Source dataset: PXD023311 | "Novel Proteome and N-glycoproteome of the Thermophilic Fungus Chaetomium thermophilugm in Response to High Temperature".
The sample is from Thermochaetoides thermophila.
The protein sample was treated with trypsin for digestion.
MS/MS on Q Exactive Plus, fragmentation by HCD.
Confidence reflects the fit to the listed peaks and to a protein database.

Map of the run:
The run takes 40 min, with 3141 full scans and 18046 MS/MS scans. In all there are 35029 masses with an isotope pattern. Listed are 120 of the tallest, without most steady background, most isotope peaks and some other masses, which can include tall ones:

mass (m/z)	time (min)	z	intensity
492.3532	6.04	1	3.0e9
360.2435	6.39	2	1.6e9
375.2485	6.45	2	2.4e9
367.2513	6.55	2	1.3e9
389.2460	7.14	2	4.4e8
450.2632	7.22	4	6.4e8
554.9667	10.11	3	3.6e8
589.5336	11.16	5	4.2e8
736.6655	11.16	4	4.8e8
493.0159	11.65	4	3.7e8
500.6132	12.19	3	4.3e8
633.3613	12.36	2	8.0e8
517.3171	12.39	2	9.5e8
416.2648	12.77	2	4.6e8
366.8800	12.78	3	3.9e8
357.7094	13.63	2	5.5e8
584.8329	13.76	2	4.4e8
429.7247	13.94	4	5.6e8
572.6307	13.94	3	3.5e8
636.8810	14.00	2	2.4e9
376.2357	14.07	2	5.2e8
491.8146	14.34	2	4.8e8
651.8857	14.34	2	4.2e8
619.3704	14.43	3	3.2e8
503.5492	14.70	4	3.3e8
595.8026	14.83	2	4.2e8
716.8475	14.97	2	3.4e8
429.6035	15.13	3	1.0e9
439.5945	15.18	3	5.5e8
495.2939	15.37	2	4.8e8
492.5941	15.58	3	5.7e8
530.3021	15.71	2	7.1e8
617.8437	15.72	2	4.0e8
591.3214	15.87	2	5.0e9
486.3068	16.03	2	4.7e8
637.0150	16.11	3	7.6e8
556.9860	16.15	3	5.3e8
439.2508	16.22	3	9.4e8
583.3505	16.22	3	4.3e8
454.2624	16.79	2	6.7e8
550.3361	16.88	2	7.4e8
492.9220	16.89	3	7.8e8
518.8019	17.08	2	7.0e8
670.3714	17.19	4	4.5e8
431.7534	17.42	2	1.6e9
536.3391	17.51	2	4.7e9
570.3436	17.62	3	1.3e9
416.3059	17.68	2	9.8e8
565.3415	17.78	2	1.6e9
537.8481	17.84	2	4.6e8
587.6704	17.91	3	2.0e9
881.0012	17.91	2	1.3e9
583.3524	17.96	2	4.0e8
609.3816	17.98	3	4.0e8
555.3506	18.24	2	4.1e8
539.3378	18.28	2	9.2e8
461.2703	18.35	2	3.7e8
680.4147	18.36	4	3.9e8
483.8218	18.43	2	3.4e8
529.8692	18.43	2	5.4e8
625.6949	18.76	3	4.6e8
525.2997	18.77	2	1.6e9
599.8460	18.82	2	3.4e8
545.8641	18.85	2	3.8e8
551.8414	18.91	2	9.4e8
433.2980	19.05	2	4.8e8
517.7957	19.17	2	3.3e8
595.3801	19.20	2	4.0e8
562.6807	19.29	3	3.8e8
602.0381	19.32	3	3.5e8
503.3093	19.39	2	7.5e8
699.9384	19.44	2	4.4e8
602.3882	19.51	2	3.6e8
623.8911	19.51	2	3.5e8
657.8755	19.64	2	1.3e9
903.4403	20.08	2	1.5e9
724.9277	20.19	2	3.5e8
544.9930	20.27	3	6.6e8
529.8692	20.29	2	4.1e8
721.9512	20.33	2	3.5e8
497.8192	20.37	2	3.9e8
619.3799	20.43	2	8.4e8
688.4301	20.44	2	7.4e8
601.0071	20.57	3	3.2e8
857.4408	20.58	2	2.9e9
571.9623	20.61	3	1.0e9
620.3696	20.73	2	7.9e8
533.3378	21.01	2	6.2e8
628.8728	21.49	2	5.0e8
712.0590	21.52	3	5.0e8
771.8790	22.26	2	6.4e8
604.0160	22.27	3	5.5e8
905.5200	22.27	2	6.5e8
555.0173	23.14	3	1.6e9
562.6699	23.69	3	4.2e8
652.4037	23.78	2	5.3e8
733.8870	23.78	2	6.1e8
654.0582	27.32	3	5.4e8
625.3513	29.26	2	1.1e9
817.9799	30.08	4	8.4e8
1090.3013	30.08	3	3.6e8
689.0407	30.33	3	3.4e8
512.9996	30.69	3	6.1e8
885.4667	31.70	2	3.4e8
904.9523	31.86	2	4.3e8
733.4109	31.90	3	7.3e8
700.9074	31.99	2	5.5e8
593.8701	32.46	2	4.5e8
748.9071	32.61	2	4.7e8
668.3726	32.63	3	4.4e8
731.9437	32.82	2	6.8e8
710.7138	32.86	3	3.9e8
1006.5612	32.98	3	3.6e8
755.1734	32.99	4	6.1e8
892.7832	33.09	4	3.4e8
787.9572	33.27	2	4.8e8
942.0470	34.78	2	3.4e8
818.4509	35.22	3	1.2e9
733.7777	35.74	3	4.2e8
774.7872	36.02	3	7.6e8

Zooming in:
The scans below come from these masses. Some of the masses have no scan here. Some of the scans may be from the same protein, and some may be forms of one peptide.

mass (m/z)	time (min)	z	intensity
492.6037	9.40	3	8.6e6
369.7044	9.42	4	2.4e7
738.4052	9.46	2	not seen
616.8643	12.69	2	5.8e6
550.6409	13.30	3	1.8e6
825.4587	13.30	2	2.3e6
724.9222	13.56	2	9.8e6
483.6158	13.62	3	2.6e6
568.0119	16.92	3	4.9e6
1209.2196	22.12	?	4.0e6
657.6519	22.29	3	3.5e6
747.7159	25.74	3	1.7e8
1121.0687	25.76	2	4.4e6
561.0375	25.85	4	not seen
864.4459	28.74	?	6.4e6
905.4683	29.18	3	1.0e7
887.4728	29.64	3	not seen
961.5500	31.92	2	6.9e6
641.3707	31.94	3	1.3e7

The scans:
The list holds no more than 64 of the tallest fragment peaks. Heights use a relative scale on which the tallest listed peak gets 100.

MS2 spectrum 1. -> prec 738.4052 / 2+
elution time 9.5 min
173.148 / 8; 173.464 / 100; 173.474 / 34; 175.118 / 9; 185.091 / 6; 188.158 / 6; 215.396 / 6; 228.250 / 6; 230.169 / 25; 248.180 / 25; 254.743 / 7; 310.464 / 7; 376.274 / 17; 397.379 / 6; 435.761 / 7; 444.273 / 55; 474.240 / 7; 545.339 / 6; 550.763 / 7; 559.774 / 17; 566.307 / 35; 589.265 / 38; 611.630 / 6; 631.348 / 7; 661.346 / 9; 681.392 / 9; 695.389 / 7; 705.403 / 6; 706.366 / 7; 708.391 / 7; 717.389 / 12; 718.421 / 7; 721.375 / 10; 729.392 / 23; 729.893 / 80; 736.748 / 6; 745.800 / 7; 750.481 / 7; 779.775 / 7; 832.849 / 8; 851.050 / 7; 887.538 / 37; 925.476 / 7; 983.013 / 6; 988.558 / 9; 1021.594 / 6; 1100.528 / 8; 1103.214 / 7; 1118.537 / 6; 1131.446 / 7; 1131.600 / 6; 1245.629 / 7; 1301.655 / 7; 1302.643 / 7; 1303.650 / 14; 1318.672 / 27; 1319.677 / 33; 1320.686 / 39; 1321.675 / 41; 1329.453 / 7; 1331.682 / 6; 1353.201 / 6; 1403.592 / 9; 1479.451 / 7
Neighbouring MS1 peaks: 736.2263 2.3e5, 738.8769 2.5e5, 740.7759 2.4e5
Proposed sequence: (+229.16)-DEDHAFRK(+229.16), probability 0.90
What each peak is: 376.274 [y1], 750.481 [y4], 887.538 [y5], 444.273 [y5²⁺], 1131.600 [y7], 566.307 [y7²⁺], 474.240 [b2], 589.265 [b3], 1100.528 [b7], 550.763 [b7²⁺], 435.761 [y5-NH3²⁺], 729.392 [precursor-H2O²⁺], 729.893 [precursor-NH3²⁺], 230.169 [cleaved tag]

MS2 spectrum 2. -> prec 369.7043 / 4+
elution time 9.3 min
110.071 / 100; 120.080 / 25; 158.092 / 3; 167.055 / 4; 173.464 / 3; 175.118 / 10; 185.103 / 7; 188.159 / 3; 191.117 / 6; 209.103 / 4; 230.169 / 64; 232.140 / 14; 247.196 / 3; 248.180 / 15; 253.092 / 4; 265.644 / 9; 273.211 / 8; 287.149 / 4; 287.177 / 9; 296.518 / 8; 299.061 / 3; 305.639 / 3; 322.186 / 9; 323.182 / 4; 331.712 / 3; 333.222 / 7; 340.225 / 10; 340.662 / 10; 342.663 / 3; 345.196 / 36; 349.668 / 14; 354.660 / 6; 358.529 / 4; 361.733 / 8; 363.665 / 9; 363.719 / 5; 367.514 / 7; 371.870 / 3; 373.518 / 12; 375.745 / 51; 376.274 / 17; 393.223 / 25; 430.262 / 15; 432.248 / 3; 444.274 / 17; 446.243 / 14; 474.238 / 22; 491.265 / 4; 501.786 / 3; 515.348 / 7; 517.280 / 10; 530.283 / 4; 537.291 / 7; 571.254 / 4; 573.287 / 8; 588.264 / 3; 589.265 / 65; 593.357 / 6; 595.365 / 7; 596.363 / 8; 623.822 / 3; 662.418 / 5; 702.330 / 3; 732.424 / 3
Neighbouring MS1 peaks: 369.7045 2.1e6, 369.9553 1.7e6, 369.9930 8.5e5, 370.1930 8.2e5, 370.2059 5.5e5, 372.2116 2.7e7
Same neutral mass as scan 1, at another charge and at about the same time. Shared peaks include scan 1's b2, b3, y1 and y5²⁺.
Proposed sequence: (+229.16)-DEDHAFRK(+229.16), probability 0.99
What each peak is: 376.274 [y1], 340.225 [y3²⁺], 375.745 [y4²⁺], 444.274 [y5²⁺], 296.518 [y5³⁺], 501.786 [y6²⁺], 345.196 [b1], 474.238 [b2], 589.265 [b3], 363.665 [b4²⁺], 367.514 [b7³⁺], 515.348 [y2-NH3], 662.418 [y3-NH3], 331.712 [y3-NH3²⁺], 571.254 [b3-H2O], 354.660 [b4-H2O²⁺], 446.243 [a2], 209.103 [int. HA], 253.092 [int. DH], 110.071 [immonium H], 120.080 [immonium F], 230.169 [cleaved tag]

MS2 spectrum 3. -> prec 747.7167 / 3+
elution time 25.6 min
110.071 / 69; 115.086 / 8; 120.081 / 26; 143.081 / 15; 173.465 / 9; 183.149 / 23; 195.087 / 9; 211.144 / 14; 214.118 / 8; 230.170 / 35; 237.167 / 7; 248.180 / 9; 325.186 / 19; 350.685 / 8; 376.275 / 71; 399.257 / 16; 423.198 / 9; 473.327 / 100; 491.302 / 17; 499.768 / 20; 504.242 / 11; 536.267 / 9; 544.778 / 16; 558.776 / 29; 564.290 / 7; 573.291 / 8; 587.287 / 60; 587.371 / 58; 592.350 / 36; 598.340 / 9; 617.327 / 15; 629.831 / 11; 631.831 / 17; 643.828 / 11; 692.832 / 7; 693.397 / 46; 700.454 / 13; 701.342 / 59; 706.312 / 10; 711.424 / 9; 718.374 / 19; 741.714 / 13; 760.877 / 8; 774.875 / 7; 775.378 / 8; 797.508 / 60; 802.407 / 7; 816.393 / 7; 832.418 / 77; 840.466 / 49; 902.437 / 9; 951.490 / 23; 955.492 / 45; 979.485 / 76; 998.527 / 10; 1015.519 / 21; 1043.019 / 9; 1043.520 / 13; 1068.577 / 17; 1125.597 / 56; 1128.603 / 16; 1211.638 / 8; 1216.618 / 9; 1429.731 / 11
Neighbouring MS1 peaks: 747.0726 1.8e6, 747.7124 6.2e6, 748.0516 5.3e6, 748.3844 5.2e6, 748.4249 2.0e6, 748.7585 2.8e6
Proposed sequence: (+229.16)-NC(+57.02)LTNFHGLDFTTDK(+229.16), probability 0.99
What each peak is: 376.275 [y1], 491.302 [y2], 592.350 [y3], 693.397 [y4], 840.466 [y5], 955.492 [y6], 1068.577 [y7], 1125.597 [y8], 631.831 [y9²⁺], 504.242 [b2], 617.327 [b3], 718.374 [b4], 832.418 [b5], 979.485 [b6], 558.776 [b7²⁺], 587.287 [b8²⁺], 643.828 [b9²⁺], 701.342 [b10²⁺], 774.875 [b11²⁺], 692.832 [b10-NH3²⁺], 816.393 [b12-H2O²⁺], 951.490 [a6], 741.714 [precursor-H2O³⁺], 195.087 [int. HG], 423.198 [int. HGLD], 110.071 [immonium H], 120.081 [immonium F], 230.170 [cleaved tag], 775.378 [b11²⁺+i]

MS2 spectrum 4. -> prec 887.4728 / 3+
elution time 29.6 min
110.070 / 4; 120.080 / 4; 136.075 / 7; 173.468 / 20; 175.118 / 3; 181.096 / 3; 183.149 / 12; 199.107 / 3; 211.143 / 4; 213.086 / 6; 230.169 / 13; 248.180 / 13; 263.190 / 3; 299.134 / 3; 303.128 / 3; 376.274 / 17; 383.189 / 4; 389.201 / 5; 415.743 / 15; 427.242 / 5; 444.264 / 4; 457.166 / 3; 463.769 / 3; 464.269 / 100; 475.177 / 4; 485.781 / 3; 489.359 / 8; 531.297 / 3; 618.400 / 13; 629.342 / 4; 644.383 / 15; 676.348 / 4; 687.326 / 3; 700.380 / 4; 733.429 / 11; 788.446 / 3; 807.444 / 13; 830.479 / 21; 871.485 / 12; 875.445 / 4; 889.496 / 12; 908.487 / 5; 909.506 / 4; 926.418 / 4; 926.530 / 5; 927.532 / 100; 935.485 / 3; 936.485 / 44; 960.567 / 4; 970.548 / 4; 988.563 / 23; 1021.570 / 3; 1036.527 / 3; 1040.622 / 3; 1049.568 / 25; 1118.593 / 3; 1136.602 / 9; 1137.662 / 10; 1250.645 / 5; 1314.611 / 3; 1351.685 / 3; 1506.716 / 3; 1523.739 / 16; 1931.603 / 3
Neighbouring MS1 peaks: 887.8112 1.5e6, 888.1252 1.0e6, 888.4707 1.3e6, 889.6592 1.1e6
Proposed sequence: (+229.16)-VDSLYEISNTGDPIPPDELK(+229.16), probability 0.99
What each peak is: 376.274 [y1], 489.359 [y2], 618.400 [y3], 733.429 [y4], 830.479 [y5], 415.743 [y5²⁺], 927.532 [y6], 464.269 [y6²⁺], 1040.622 [y7], 1137.662 [y8], 444.264 [b2], 531.297 [b3], 644.383 [b4], 807.444 [b5], 936.485 [b6], 1049.568 [b7], 1136.602 [b8], 1250.645 [b9], 1351.685 [b10], 1523.739 [b12], 1118.593 [b8-H2O], 1506.716 [b12-NH3], 908.487 [a6], 1021.570 [a7], 183.149 [int. PI-CO], 211.143 [int. PI], 213.086 [int. DP], 303.128 [int. SNT], 383.189 [int. GDPI], 136.075 [immonium Y], 230.169 [cleaved tag]

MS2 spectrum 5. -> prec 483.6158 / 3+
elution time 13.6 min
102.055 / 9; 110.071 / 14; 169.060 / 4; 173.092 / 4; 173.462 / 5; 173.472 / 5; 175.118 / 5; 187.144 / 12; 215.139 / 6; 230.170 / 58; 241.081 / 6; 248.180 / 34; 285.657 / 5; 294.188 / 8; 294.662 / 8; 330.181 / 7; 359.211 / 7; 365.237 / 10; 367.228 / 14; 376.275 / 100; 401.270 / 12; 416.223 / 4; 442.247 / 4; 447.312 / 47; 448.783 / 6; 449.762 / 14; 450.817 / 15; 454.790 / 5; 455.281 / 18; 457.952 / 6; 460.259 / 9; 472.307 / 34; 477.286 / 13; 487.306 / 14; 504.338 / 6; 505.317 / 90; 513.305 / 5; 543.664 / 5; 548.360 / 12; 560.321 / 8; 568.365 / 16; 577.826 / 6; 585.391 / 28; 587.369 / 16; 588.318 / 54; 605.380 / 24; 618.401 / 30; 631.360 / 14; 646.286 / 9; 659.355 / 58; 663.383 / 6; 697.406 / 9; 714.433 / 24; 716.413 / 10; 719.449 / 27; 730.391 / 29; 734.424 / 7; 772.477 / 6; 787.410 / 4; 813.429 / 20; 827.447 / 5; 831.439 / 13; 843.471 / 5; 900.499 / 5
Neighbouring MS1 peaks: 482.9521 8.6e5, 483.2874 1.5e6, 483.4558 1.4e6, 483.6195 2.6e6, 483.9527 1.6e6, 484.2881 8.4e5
Proposed sequence: (+229.16)-ETQAATLEK(+229.16), probability 0.99
What each peak is: 376.275 [y1], 505.317 [y2], 618.401 [y3], 719.449 [y4], 359.211 [b1], 460.259 [b2], 588.318 [b3], 659.355 [b4], 730.391 [b5], 831.439 [b6], 487.306 [y2-H2O], 772.477 [y5-H2O], 442.247 [b2-H2O], 813.429 [b6-H2O], 560.321 [a3], 631.360 [a4], 173.092 [int. AT], 187.144 [int. TL-CO], 215.139 [int. TL], 102.055 [immonium E], 230.170 [cleaved tag]

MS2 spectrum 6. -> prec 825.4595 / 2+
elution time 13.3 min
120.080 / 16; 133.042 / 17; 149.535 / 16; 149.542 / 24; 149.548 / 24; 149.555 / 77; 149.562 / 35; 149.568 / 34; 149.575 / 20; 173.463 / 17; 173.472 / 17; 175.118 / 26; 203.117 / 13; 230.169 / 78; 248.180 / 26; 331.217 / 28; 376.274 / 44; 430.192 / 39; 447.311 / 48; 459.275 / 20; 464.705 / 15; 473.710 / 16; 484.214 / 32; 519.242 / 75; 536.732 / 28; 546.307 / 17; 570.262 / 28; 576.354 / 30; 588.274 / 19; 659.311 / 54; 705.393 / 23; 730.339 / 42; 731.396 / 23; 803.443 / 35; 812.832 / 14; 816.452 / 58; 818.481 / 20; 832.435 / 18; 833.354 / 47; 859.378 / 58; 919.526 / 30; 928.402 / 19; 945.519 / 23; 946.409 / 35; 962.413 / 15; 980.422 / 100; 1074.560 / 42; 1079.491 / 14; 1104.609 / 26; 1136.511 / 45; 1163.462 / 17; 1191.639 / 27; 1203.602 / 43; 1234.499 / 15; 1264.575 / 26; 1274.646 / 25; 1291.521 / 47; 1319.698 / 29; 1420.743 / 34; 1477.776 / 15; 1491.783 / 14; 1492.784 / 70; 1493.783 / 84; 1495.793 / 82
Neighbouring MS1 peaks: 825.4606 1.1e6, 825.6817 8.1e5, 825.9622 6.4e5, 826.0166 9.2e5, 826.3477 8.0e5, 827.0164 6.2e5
Proposed sequence: (+229.16)-TGASGQTLEEAK(+229.16), probability 0.99
What each peak is: 376.274 [y1], 447.311 [y2], 576.354 [y3], 705.393 [y4], 818.481 [y5], 919.526 [y6], 1104.609 [y8], 1191.639 [y9], 1319.698 [y11], 331.217 [b1], 459.275 [b3], 546.307 [b4], 832.435 [b7], 945.519 [b8], 1074.560 [b9], 1203.602 [b10], 1274.646 [b11], 816.452 [precursor-H2O²⁺], 230.169 [cleaved tag]

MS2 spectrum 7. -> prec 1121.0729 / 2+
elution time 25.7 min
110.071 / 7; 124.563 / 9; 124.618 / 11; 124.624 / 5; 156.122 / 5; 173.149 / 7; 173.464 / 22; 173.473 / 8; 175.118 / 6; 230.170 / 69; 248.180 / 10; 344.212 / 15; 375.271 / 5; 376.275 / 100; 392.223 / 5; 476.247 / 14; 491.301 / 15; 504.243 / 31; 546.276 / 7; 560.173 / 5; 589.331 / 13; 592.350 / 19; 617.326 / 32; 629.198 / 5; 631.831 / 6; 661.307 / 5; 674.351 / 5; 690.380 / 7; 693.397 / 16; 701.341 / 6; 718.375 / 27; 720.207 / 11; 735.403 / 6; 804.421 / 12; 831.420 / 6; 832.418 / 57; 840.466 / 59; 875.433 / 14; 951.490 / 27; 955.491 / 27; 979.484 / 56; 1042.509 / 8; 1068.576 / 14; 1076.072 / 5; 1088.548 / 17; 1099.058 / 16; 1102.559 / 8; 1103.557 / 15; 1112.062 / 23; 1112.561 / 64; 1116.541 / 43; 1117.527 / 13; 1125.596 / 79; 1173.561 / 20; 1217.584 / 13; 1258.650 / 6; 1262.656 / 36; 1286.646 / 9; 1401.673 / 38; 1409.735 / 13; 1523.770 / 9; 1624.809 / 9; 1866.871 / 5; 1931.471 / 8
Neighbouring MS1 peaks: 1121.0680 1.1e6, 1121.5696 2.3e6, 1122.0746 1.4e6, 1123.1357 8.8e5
Same neutral mass as scan 3, in a different charge state and at about the same time. The peaks in common include scan 3's y2, y3, y4, y5, y6, y7, y8 and y9²⁺.
Proposed sequence: (+229.16)-NC(+57.02)LTNFHGLDFTTDK(+229.16), probability 0.99
What each peak is: 376.275 [y1], 491.301 [y2], 592.350 [y3], 693.397 [y4], 840.466 [y5], 955.491 [y6], 1068.576 [y7], 1125.596 [y8], 1262.656 [y9], 631.831 [y9²⁺], 1409.735 [y10], 1523.770 [y11], 1624.809 [y12], 344.212 [b1], 504.243 [b2], 617.326 [b3], 718.375 [b4], 832.418 [b5], 979.484 [b6], 1116.541 [b7], 1173.561 [b8], 1286.646 [b9], 1401.673 [b10], 701.341 [b10²⁺], 476.247 [a2], 589.331 [a3], 690.380 [a4], 804.421 [a5], 951.490 [a6], 1088.548 [a7], 1258.650 [a9], 1112.062 [precursor-H2O²⁺], 1112.561 [precursor-NH3²⁺], 110.071 [immonium H], 230.170 [cleaved tag]

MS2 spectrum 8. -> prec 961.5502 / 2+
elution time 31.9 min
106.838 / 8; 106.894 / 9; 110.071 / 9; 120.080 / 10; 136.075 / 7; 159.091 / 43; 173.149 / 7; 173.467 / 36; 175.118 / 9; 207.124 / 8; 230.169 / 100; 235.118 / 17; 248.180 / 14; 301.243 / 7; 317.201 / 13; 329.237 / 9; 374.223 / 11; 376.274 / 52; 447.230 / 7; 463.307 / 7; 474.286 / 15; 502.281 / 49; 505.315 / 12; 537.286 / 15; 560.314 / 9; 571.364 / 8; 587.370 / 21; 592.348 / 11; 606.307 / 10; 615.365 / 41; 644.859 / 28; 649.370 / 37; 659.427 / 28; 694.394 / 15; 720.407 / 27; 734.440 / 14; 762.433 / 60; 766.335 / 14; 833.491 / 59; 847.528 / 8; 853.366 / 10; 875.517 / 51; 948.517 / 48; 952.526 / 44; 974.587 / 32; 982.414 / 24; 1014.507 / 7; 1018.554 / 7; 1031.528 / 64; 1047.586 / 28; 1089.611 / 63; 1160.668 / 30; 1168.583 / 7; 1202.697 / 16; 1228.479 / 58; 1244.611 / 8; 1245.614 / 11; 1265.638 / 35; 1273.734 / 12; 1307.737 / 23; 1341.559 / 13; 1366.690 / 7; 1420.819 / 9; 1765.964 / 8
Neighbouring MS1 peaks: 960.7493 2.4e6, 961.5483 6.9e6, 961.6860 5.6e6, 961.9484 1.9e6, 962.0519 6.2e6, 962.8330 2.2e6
Proposed sequence: (+229.16)-SGQLFLVDLAGSEK(+229.16), probability 0.99
What each peak is: 376.274 [y1], 505.315 [y2], 592.348 [y3], 649.370 [y4], 720.407 [y5], 833.491 [y6], 948.517 [y7], 1047.586 [y8], 1160.668 [y9], 1307.737 [y10], 1420.819 [y11], 317.201 [b1], 374.223 [b2], 502.281 [b3], 615.365 [b4], 762.433 [b5], 875.517 [b6], 974.587 [b7], 1089.611 [b8], 1202.697 [b9], 1273.734 [b10], 474.286 [a3], 587.370 [a4], 734.440 [a5], 120.080 [immonium F], 230.169 [cleaved tag]

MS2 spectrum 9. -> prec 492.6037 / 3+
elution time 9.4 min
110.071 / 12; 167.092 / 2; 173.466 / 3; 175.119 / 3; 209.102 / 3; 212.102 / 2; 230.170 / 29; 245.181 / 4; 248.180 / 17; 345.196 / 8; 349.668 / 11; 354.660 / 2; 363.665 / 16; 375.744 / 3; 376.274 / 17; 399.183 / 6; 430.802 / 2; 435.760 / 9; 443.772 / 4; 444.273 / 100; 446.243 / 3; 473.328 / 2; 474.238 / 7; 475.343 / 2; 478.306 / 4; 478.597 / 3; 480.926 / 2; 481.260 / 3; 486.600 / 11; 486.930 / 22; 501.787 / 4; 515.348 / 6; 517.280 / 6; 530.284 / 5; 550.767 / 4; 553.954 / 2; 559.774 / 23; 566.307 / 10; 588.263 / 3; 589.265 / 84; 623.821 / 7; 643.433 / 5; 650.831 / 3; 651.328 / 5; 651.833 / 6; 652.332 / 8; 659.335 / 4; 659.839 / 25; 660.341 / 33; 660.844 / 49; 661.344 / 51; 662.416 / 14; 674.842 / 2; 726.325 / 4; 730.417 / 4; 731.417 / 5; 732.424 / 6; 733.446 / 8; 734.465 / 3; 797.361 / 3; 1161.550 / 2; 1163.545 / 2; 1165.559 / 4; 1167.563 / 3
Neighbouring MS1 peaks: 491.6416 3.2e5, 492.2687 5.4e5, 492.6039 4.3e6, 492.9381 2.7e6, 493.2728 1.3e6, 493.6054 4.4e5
The same neutral mass as scan 2, at another charge and at about the same time. Recurring here: that scan's b1, b2, b3, b4²⁺, y1, y4²⁺, y5²⁺ and y6²⁺.
Proposed sequence: (+229.16)-DEDHAFRK(+229.16), probability 0.99
What each peak is: 376.274 [y1], 375.744 [y4²⁺], 444.273 [y5²⁺], 501.787 [y6²⁺], 566.307 [y7²⁺], 345.196 [b1], 474.238 [b2], 589.265 [b3], 726.325 [b4], 363.665 [b4²⁺], 797.361 [b5], 399.183 [b5²⁺], 550.767 [b7²⁺], 515.348 [y2-NH3], 662.416 [y3-NH3], 733.446 [y4-NH3], 435.760 [y5-NH3²⁺], 354.660 [b4-H2O²⁺], 446.243 [a2], 486.600 [precursor-H2O³⁺], 486.930 [precursor-NH3³⁺], 209.102 [int. HA], 110.071 [immonium H], 230.170 [cleaved tag]

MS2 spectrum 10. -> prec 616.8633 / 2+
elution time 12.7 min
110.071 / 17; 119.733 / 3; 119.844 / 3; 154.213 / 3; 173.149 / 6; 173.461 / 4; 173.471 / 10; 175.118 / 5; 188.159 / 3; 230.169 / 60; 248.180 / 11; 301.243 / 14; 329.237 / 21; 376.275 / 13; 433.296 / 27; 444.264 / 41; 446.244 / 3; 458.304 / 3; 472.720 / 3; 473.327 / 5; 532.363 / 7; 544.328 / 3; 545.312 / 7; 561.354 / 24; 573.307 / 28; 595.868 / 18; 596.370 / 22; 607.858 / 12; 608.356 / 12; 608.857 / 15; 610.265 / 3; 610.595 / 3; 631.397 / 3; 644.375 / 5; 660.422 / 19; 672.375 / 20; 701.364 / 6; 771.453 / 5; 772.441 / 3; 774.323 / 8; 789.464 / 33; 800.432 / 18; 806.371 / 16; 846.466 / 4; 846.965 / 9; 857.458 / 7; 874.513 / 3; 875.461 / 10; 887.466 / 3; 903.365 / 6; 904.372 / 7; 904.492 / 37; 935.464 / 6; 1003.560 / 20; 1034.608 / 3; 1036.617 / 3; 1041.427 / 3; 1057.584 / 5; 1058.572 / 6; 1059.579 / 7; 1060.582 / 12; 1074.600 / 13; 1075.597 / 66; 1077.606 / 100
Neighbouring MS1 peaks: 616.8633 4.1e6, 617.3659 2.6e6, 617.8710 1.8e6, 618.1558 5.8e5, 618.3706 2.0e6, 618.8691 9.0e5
Proposed sequence: (+229.16)-VDEVQGK(+229.16), probability 0.99
What each peak is: 376.275 [y1], 433.296 [y2], 561.354 [y3], 660.422 [y4], 789.464 [y5], 904.492 [y6], 329.237 [b1], 444.264 [b2], 573.307 [b3], 672.375 [b4], 800.432 [b5], 857.458 [b6], 544.328 [y3-NH3], 771.453 [y5-H2O], 772.441 [y5-NH3], 887.466 [y6-NH3], 301.243 [a1], 545.312 [a3], 644.375 [a4], 607.858 [precursor-H2O²⁺], 608.356 [precursor-NH3²⁺], 230.169 [cleaved tag], 608.857 [precursor-NH3²⁺+i]

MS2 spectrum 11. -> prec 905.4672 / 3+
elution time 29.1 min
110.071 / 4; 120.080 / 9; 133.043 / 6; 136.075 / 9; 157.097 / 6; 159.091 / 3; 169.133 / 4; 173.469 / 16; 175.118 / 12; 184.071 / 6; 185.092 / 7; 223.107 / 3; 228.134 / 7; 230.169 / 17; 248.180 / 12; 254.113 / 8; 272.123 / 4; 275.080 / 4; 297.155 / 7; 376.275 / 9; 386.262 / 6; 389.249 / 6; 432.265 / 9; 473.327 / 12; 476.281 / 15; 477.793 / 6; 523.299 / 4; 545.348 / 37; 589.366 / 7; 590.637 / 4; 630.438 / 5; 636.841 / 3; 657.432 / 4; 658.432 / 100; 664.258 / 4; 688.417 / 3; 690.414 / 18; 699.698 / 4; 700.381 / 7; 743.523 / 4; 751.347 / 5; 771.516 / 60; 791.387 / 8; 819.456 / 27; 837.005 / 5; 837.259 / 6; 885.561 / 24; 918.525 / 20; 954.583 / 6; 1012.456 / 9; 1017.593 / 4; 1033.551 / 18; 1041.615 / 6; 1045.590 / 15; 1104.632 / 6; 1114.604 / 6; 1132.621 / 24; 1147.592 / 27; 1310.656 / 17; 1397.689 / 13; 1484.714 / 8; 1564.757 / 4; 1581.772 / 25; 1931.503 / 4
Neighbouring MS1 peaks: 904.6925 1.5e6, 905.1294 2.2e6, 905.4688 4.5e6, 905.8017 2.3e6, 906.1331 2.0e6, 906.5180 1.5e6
Proposed sequence: (+229.16)-TTLIINC(+57.02)SPSSYNDVETLSTLR via the M+1 peak, probability 0.99
What each peak is: 175.118 [y1], 389.249 [y3], 476.281 [y4], 589.366 [y5], 690.414 [y6], 819.456 [y7], 918.525 [y8], 1033.551 [y9], 1147.592 [y10], 1310.656 [y11], 1397.689 [y12], 1484.714 [y13], 1581.772 [y14], 791.387 [y14²⁺], 432.265 [b2], 545.348 [b3], 658.432 [b4], 771.516 [b5], 885.561 [b6], 1045.590 [b7], 1132.621 [b8], 1564.757 [y14-NH3], 1114.604 [b8-H2O], 630.438 [a4], 743.523 [a5], 1017.593 [a7], 1104.632 [a8], 157.097 [int. SP-CO], 185.092 [int. SP], 228.134 [int. IN], 254.113 [int. SPS-H2O], 272.123 [int. SPS], 275.080 [int. NC(+57.02)], 664.258 [int. PSSYND], 133.043 [immonium C(cam)], 136.075 [immonium Y], 230.169 [cleaved tag]

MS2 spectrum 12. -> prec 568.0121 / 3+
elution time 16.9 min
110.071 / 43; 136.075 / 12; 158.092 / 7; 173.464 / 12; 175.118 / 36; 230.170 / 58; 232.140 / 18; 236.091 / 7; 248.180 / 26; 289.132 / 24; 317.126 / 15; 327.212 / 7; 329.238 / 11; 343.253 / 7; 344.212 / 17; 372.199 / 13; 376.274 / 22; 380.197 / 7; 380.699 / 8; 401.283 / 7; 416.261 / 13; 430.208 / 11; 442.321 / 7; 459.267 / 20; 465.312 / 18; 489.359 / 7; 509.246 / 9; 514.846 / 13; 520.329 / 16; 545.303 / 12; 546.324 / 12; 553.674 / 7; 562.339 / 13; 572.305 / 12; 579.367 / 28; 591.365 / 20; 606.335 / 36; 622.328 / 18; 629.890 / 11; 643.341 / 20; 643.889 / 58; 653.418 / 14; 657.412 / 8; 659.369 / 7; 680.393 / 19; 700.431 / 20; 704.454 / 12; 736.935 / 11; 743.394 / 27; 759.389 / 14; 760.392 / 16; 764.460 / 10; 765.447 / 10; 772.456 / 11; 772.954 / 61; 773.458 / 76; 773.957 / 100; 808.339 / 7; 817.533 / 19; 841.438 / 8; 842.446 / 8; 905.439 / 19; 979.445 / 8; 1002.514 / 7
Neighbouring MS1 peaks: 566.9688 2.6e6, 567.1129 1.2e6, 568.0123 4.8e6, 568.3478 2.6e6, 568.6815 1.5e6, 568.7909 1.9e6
Proposed sequence: (+229.16)-LK(+229.16)TQVEELQR, probability 0.99
What each peak is: 175.118 [y1], 416.261 [y3], 545.303 [y4], 1002.514 [y8], 680.393 [y9²⁺], 343.253 [b1], 401.283 [b3²⁺], 465.312 [b4²⁺], 514.846 [b5²⁺], 579.367 [b6²⁺], 643.889 [b7²⁺], 700.431 [b8²⁺], 764.460 [b9²⁺], 158.092 [y1-NH3], 562.339 [precursor-NH3³⁺], 230.170 [cleaved tag]

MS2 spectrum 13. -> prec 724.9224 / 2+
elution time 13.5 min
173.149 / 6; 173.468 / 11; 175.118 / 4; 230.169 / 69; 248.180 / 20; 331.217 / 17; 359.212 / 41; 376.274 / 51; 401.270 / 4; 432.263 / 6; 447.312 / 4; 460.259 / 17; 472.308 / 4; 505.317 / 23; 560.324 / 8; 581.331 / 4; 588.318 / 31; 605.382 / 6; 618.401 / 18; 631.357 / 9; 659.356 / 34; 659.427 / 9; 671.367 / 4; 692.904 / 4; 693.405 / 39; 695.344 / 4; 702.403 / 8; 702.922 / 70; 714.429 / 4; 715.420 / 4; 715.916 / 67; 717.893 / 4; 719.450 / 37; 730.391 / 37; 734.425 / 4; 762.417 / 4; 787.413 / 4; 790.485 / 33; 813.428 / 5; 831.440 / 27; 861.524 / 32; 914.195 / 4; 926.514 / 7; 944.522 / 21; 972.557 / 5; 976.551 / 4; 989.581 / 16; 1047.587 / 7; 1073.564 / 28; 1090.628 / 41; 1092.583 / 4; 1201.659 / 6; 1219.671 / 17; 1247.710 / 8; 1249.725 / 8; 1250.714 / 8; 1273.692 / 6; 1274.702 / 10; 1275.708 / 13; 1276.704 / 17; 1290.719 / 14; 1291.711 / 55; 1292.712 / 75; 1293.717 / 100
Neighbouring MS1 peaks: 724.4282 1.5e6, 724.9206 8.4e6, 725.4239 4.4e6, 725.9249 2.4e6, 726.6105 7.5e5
The same neutral mass as scan 5, at another charge and at about the same time. Recurring here: that scan's b3, b4, b5, b6, y1, y2, y3 and y4.
Proposed sequence: (+229.16)-ETQAATLEK(+229.16), probability 0.99
What each peak is: 376.274 [y1], 505.317 [y2], 618.401 [y3], 719.450 [y4], 790.485 [y5], 861.524 [y6], 989.581 [y7], 1090.628 [y8], 359.212 [b1], 460.259 [b2], 588.318 [b3], 659.356 [b4], 730.391 [b5], 831.440 [b6], 944.522 [b7], 1073.564 [b8], 972.557 [y7-NH3], 813.428 [b6-H2O], 926.514 [b7-H2O], 331.217 [a1], 432.263 [a2], 560.324 [a3], 631.357 [a4], 715.916 [precursor-H2O²⁺], 230.169 [cleaved tag]

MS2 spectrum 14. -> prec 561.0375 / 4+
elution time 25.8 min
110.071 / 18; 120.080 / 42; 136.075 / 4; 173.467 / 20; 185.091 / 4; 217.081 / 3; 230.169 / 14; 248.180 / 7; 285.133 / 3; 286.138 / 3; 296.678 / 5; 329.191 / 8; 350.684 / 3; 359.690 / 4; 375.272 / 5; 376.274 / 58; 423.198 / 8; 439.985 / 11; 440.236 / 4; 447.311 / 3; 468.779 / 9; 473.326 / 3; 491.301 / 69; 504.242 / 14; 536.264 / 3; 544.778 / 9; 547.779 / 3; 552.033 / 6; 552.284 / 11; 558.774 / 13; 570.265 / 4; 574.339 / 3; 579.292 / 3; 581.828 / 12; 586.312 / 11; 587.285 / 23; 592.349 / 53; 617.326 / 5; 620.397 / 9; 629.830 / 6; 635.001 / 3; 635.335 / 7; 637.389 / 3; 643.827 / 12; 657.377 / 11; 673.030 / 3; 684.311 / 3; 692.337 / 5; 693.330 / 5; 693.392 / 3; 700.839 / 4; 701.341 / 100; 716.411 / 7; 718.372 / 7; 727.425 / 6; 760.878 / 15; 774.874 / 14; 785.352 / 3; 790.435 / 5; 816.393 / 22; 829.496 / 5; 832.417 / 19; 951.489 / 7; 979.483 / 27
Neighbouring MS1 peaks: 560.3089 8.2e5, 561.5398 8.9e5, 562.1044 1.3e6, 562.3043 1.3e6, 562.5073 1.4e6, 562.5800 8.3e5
The same neutral mass as scan 3, at another charge and at about the same time. The peaks in common include scan 3's b8²⁺, b9²⁺, b10²⁺, b11²⁺, y1, y2, y3 and y4.
Proposed sequence: (+229.16)-NC(+57.02)LTNFHGLDFTTDK(+229.16), probability 0.99
What each peak is: 376.274 [y1], 491.301 [y2], 592.349 [y3], 296.678 [y3²⁺], 693.392 [y4], 504.242 [b2], 617.326 [b3], 718.372 [b4], 832.417 [b5], 979.483 [b6], 558.774 [b7²⁺], 587.285 [b8²⁺], 643.827 [b9²⁺], 701.341 [b10²⁺], 774.874 [b11²⁺], 574.339 [y3-H2O], 692.337 [b10-H2O²⁺], 816.393 [b12-H2O²⁺], 951.489 [a6], 217.081 [int. TD], 285.133 [int. FH], 286.138 [int. GLD], 423.198 [int. HGLD], 110.071 [immonium H], 120.080 [immonium F], 230.169 [cleaved tag]

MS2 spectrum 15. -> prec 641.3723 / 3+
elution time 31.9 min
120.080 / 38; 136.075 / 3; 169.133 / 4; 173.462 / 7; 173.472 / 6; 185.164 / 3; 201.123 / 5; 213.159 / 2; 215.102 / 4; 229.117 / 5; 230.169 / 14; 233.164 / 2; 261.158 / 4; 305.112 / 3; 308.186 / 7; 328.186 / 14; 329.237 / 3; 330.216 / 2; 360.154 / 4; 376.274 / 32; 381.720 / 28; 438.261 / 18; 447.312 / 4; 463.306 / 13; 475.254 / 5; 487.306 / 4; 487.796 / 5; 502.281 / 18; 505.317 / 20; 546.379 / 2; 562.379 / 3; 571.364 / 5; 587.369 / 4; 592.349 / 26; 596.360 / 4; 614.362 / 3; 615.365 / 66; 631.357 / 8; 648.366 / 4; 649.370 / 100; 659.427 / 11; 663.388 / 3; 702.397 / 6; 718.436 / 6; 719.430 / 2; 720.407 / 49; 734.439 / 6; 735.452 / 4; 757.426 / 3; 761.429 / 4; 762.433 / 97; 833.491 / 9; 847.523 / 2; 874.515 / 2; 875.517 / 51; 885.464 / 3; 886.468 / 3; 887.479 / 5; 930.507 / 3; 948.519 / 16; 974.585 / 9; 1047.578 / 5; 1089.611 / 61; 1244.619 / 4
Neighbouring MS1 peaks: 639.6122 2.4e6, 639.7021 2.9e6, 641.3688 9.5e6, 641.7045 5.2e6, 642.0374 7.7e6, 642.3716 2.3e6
Same neutral mass as scan 8, at another charge and at about the same time. The peaks in common include that scan's y1, y2, y3, y4, y5, y6, y7 and y8.
Proposed sequence: (+229.16)-SGQLFLVDLAGSEK(+229.16), probability 0.99
What each peak is: 376.274 [y1], 505.317 [y2], 592.349 [y3], 649.370 [y4], 720.407 [y5], 833.491 [y6], 948.519 [y7], 1047.578 [y8], 502.281 [b3], 615.365 [b4], 762.433 [b5], 875.517 [b6], 974.585 [b7], 1089.611 [b8], 487.306 [y2-H2O], 631.357 [y4-H2O], 702.397 [y5-H2O], 930.507 [y7-H2O], 587.369 [a4], 734.439 [a5], 847.523 [a6], 185.164 [int. LV-CO], 201.123 [int. DL-CO], 213.159 [int. LV], 215.102 [int. VD], 229.117 [int. DL], 233.164 [int. LF-CO], 261.158 [int. LF], 328.186 [int. LVD], 475.254 [int. FLVD], 120.080 [immonium F], 230.169 [cleaved tag]

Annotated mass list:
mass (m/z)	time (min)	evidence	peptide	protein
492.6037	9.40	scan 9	(+229.16)-DEDHAFRK(+229.16)	RPS1
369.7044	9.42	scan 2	(+229.16)-DEDHAFRK(+229.16)	RPS1
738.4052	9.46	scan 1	(+229.16)-DEDHAFRK(+229.16)	RPS1
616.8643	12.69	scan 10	(+229.16)-VDEVQGK(+229.16)	RPS1
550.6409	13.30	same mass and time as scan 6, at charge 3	(+229.16)-TGASGQTLEEAK(+229.16)	Kinesin-like protein (G0S663)
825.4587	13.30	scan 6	(+229.16)-TGASGQTLEEAK(+229.16)	Kinesin-like protein (G0S663)
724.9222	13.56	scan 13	(+229.16)-ETQAATLEK(+229.16)	Kinesin-like protein (G0S663)
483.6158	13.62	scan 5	(+229.16)-ETQAATLEK(+229.16)	Kinesin-like protein (G0S663)
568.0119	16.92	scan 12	(+229.16)-LK(+229.16)TQVEELQR	Kinesin-like protein (G0S663)
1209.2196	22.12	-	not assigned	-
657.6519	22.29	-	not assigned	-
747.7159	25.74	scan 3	(+229.16)-NC(+57.02)LTNFHGLDFTTDK(+229.16)	RPS1
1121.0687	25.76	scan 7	(+229.16)-NC(+57.02)LTNFHGLDFTTDK(+229.16)	RPS1
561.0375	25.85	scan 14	(+229.16)-NC(+57.02)LTNFHGLDFTTDK(+229.16)	RPS1
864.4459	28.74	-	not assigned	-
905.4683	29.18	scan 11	(+229.16)-TTLIINC(+57.02)SPSSYNDVETLSTLR via the M+1 peak	Kinesin-like protein (G0S663)
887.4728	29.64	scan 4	(+229.16)-VDSLYEISNTGDPIPPDELK(+229.16)	Kinesin-like protein (G0S663)
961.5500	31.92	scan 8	(+229.16)-SGQLFLVDLAGSEK(+229.16)	Kinesin-like protein (G0S663)
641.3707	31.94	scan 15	(+229.16)-SGQLFLVDLAGSEK(+229.16)	Kinesin-like protein (G0S663)

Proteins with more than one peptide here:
- Scans 1, 2, 3, 7, 9, 10 and 14: 3 peptides of Small ribosomal subunit protein eS1 (RPS1, G0S7T8, Chaetomium thermophilum). These scans cover residues 76-83 and 88-109 of its 255 residues.
- Scans 4, 5, 6, 8, 11, 12, 13 and 15: 6 peptides of Kinesin-like protein (CTHT_0034320, G0S663, Chaetomium thermophilum). These scans cover residues 229-242, 246-257, 302-323, 458-466, 591-610 and 709-718 of its 939 residues.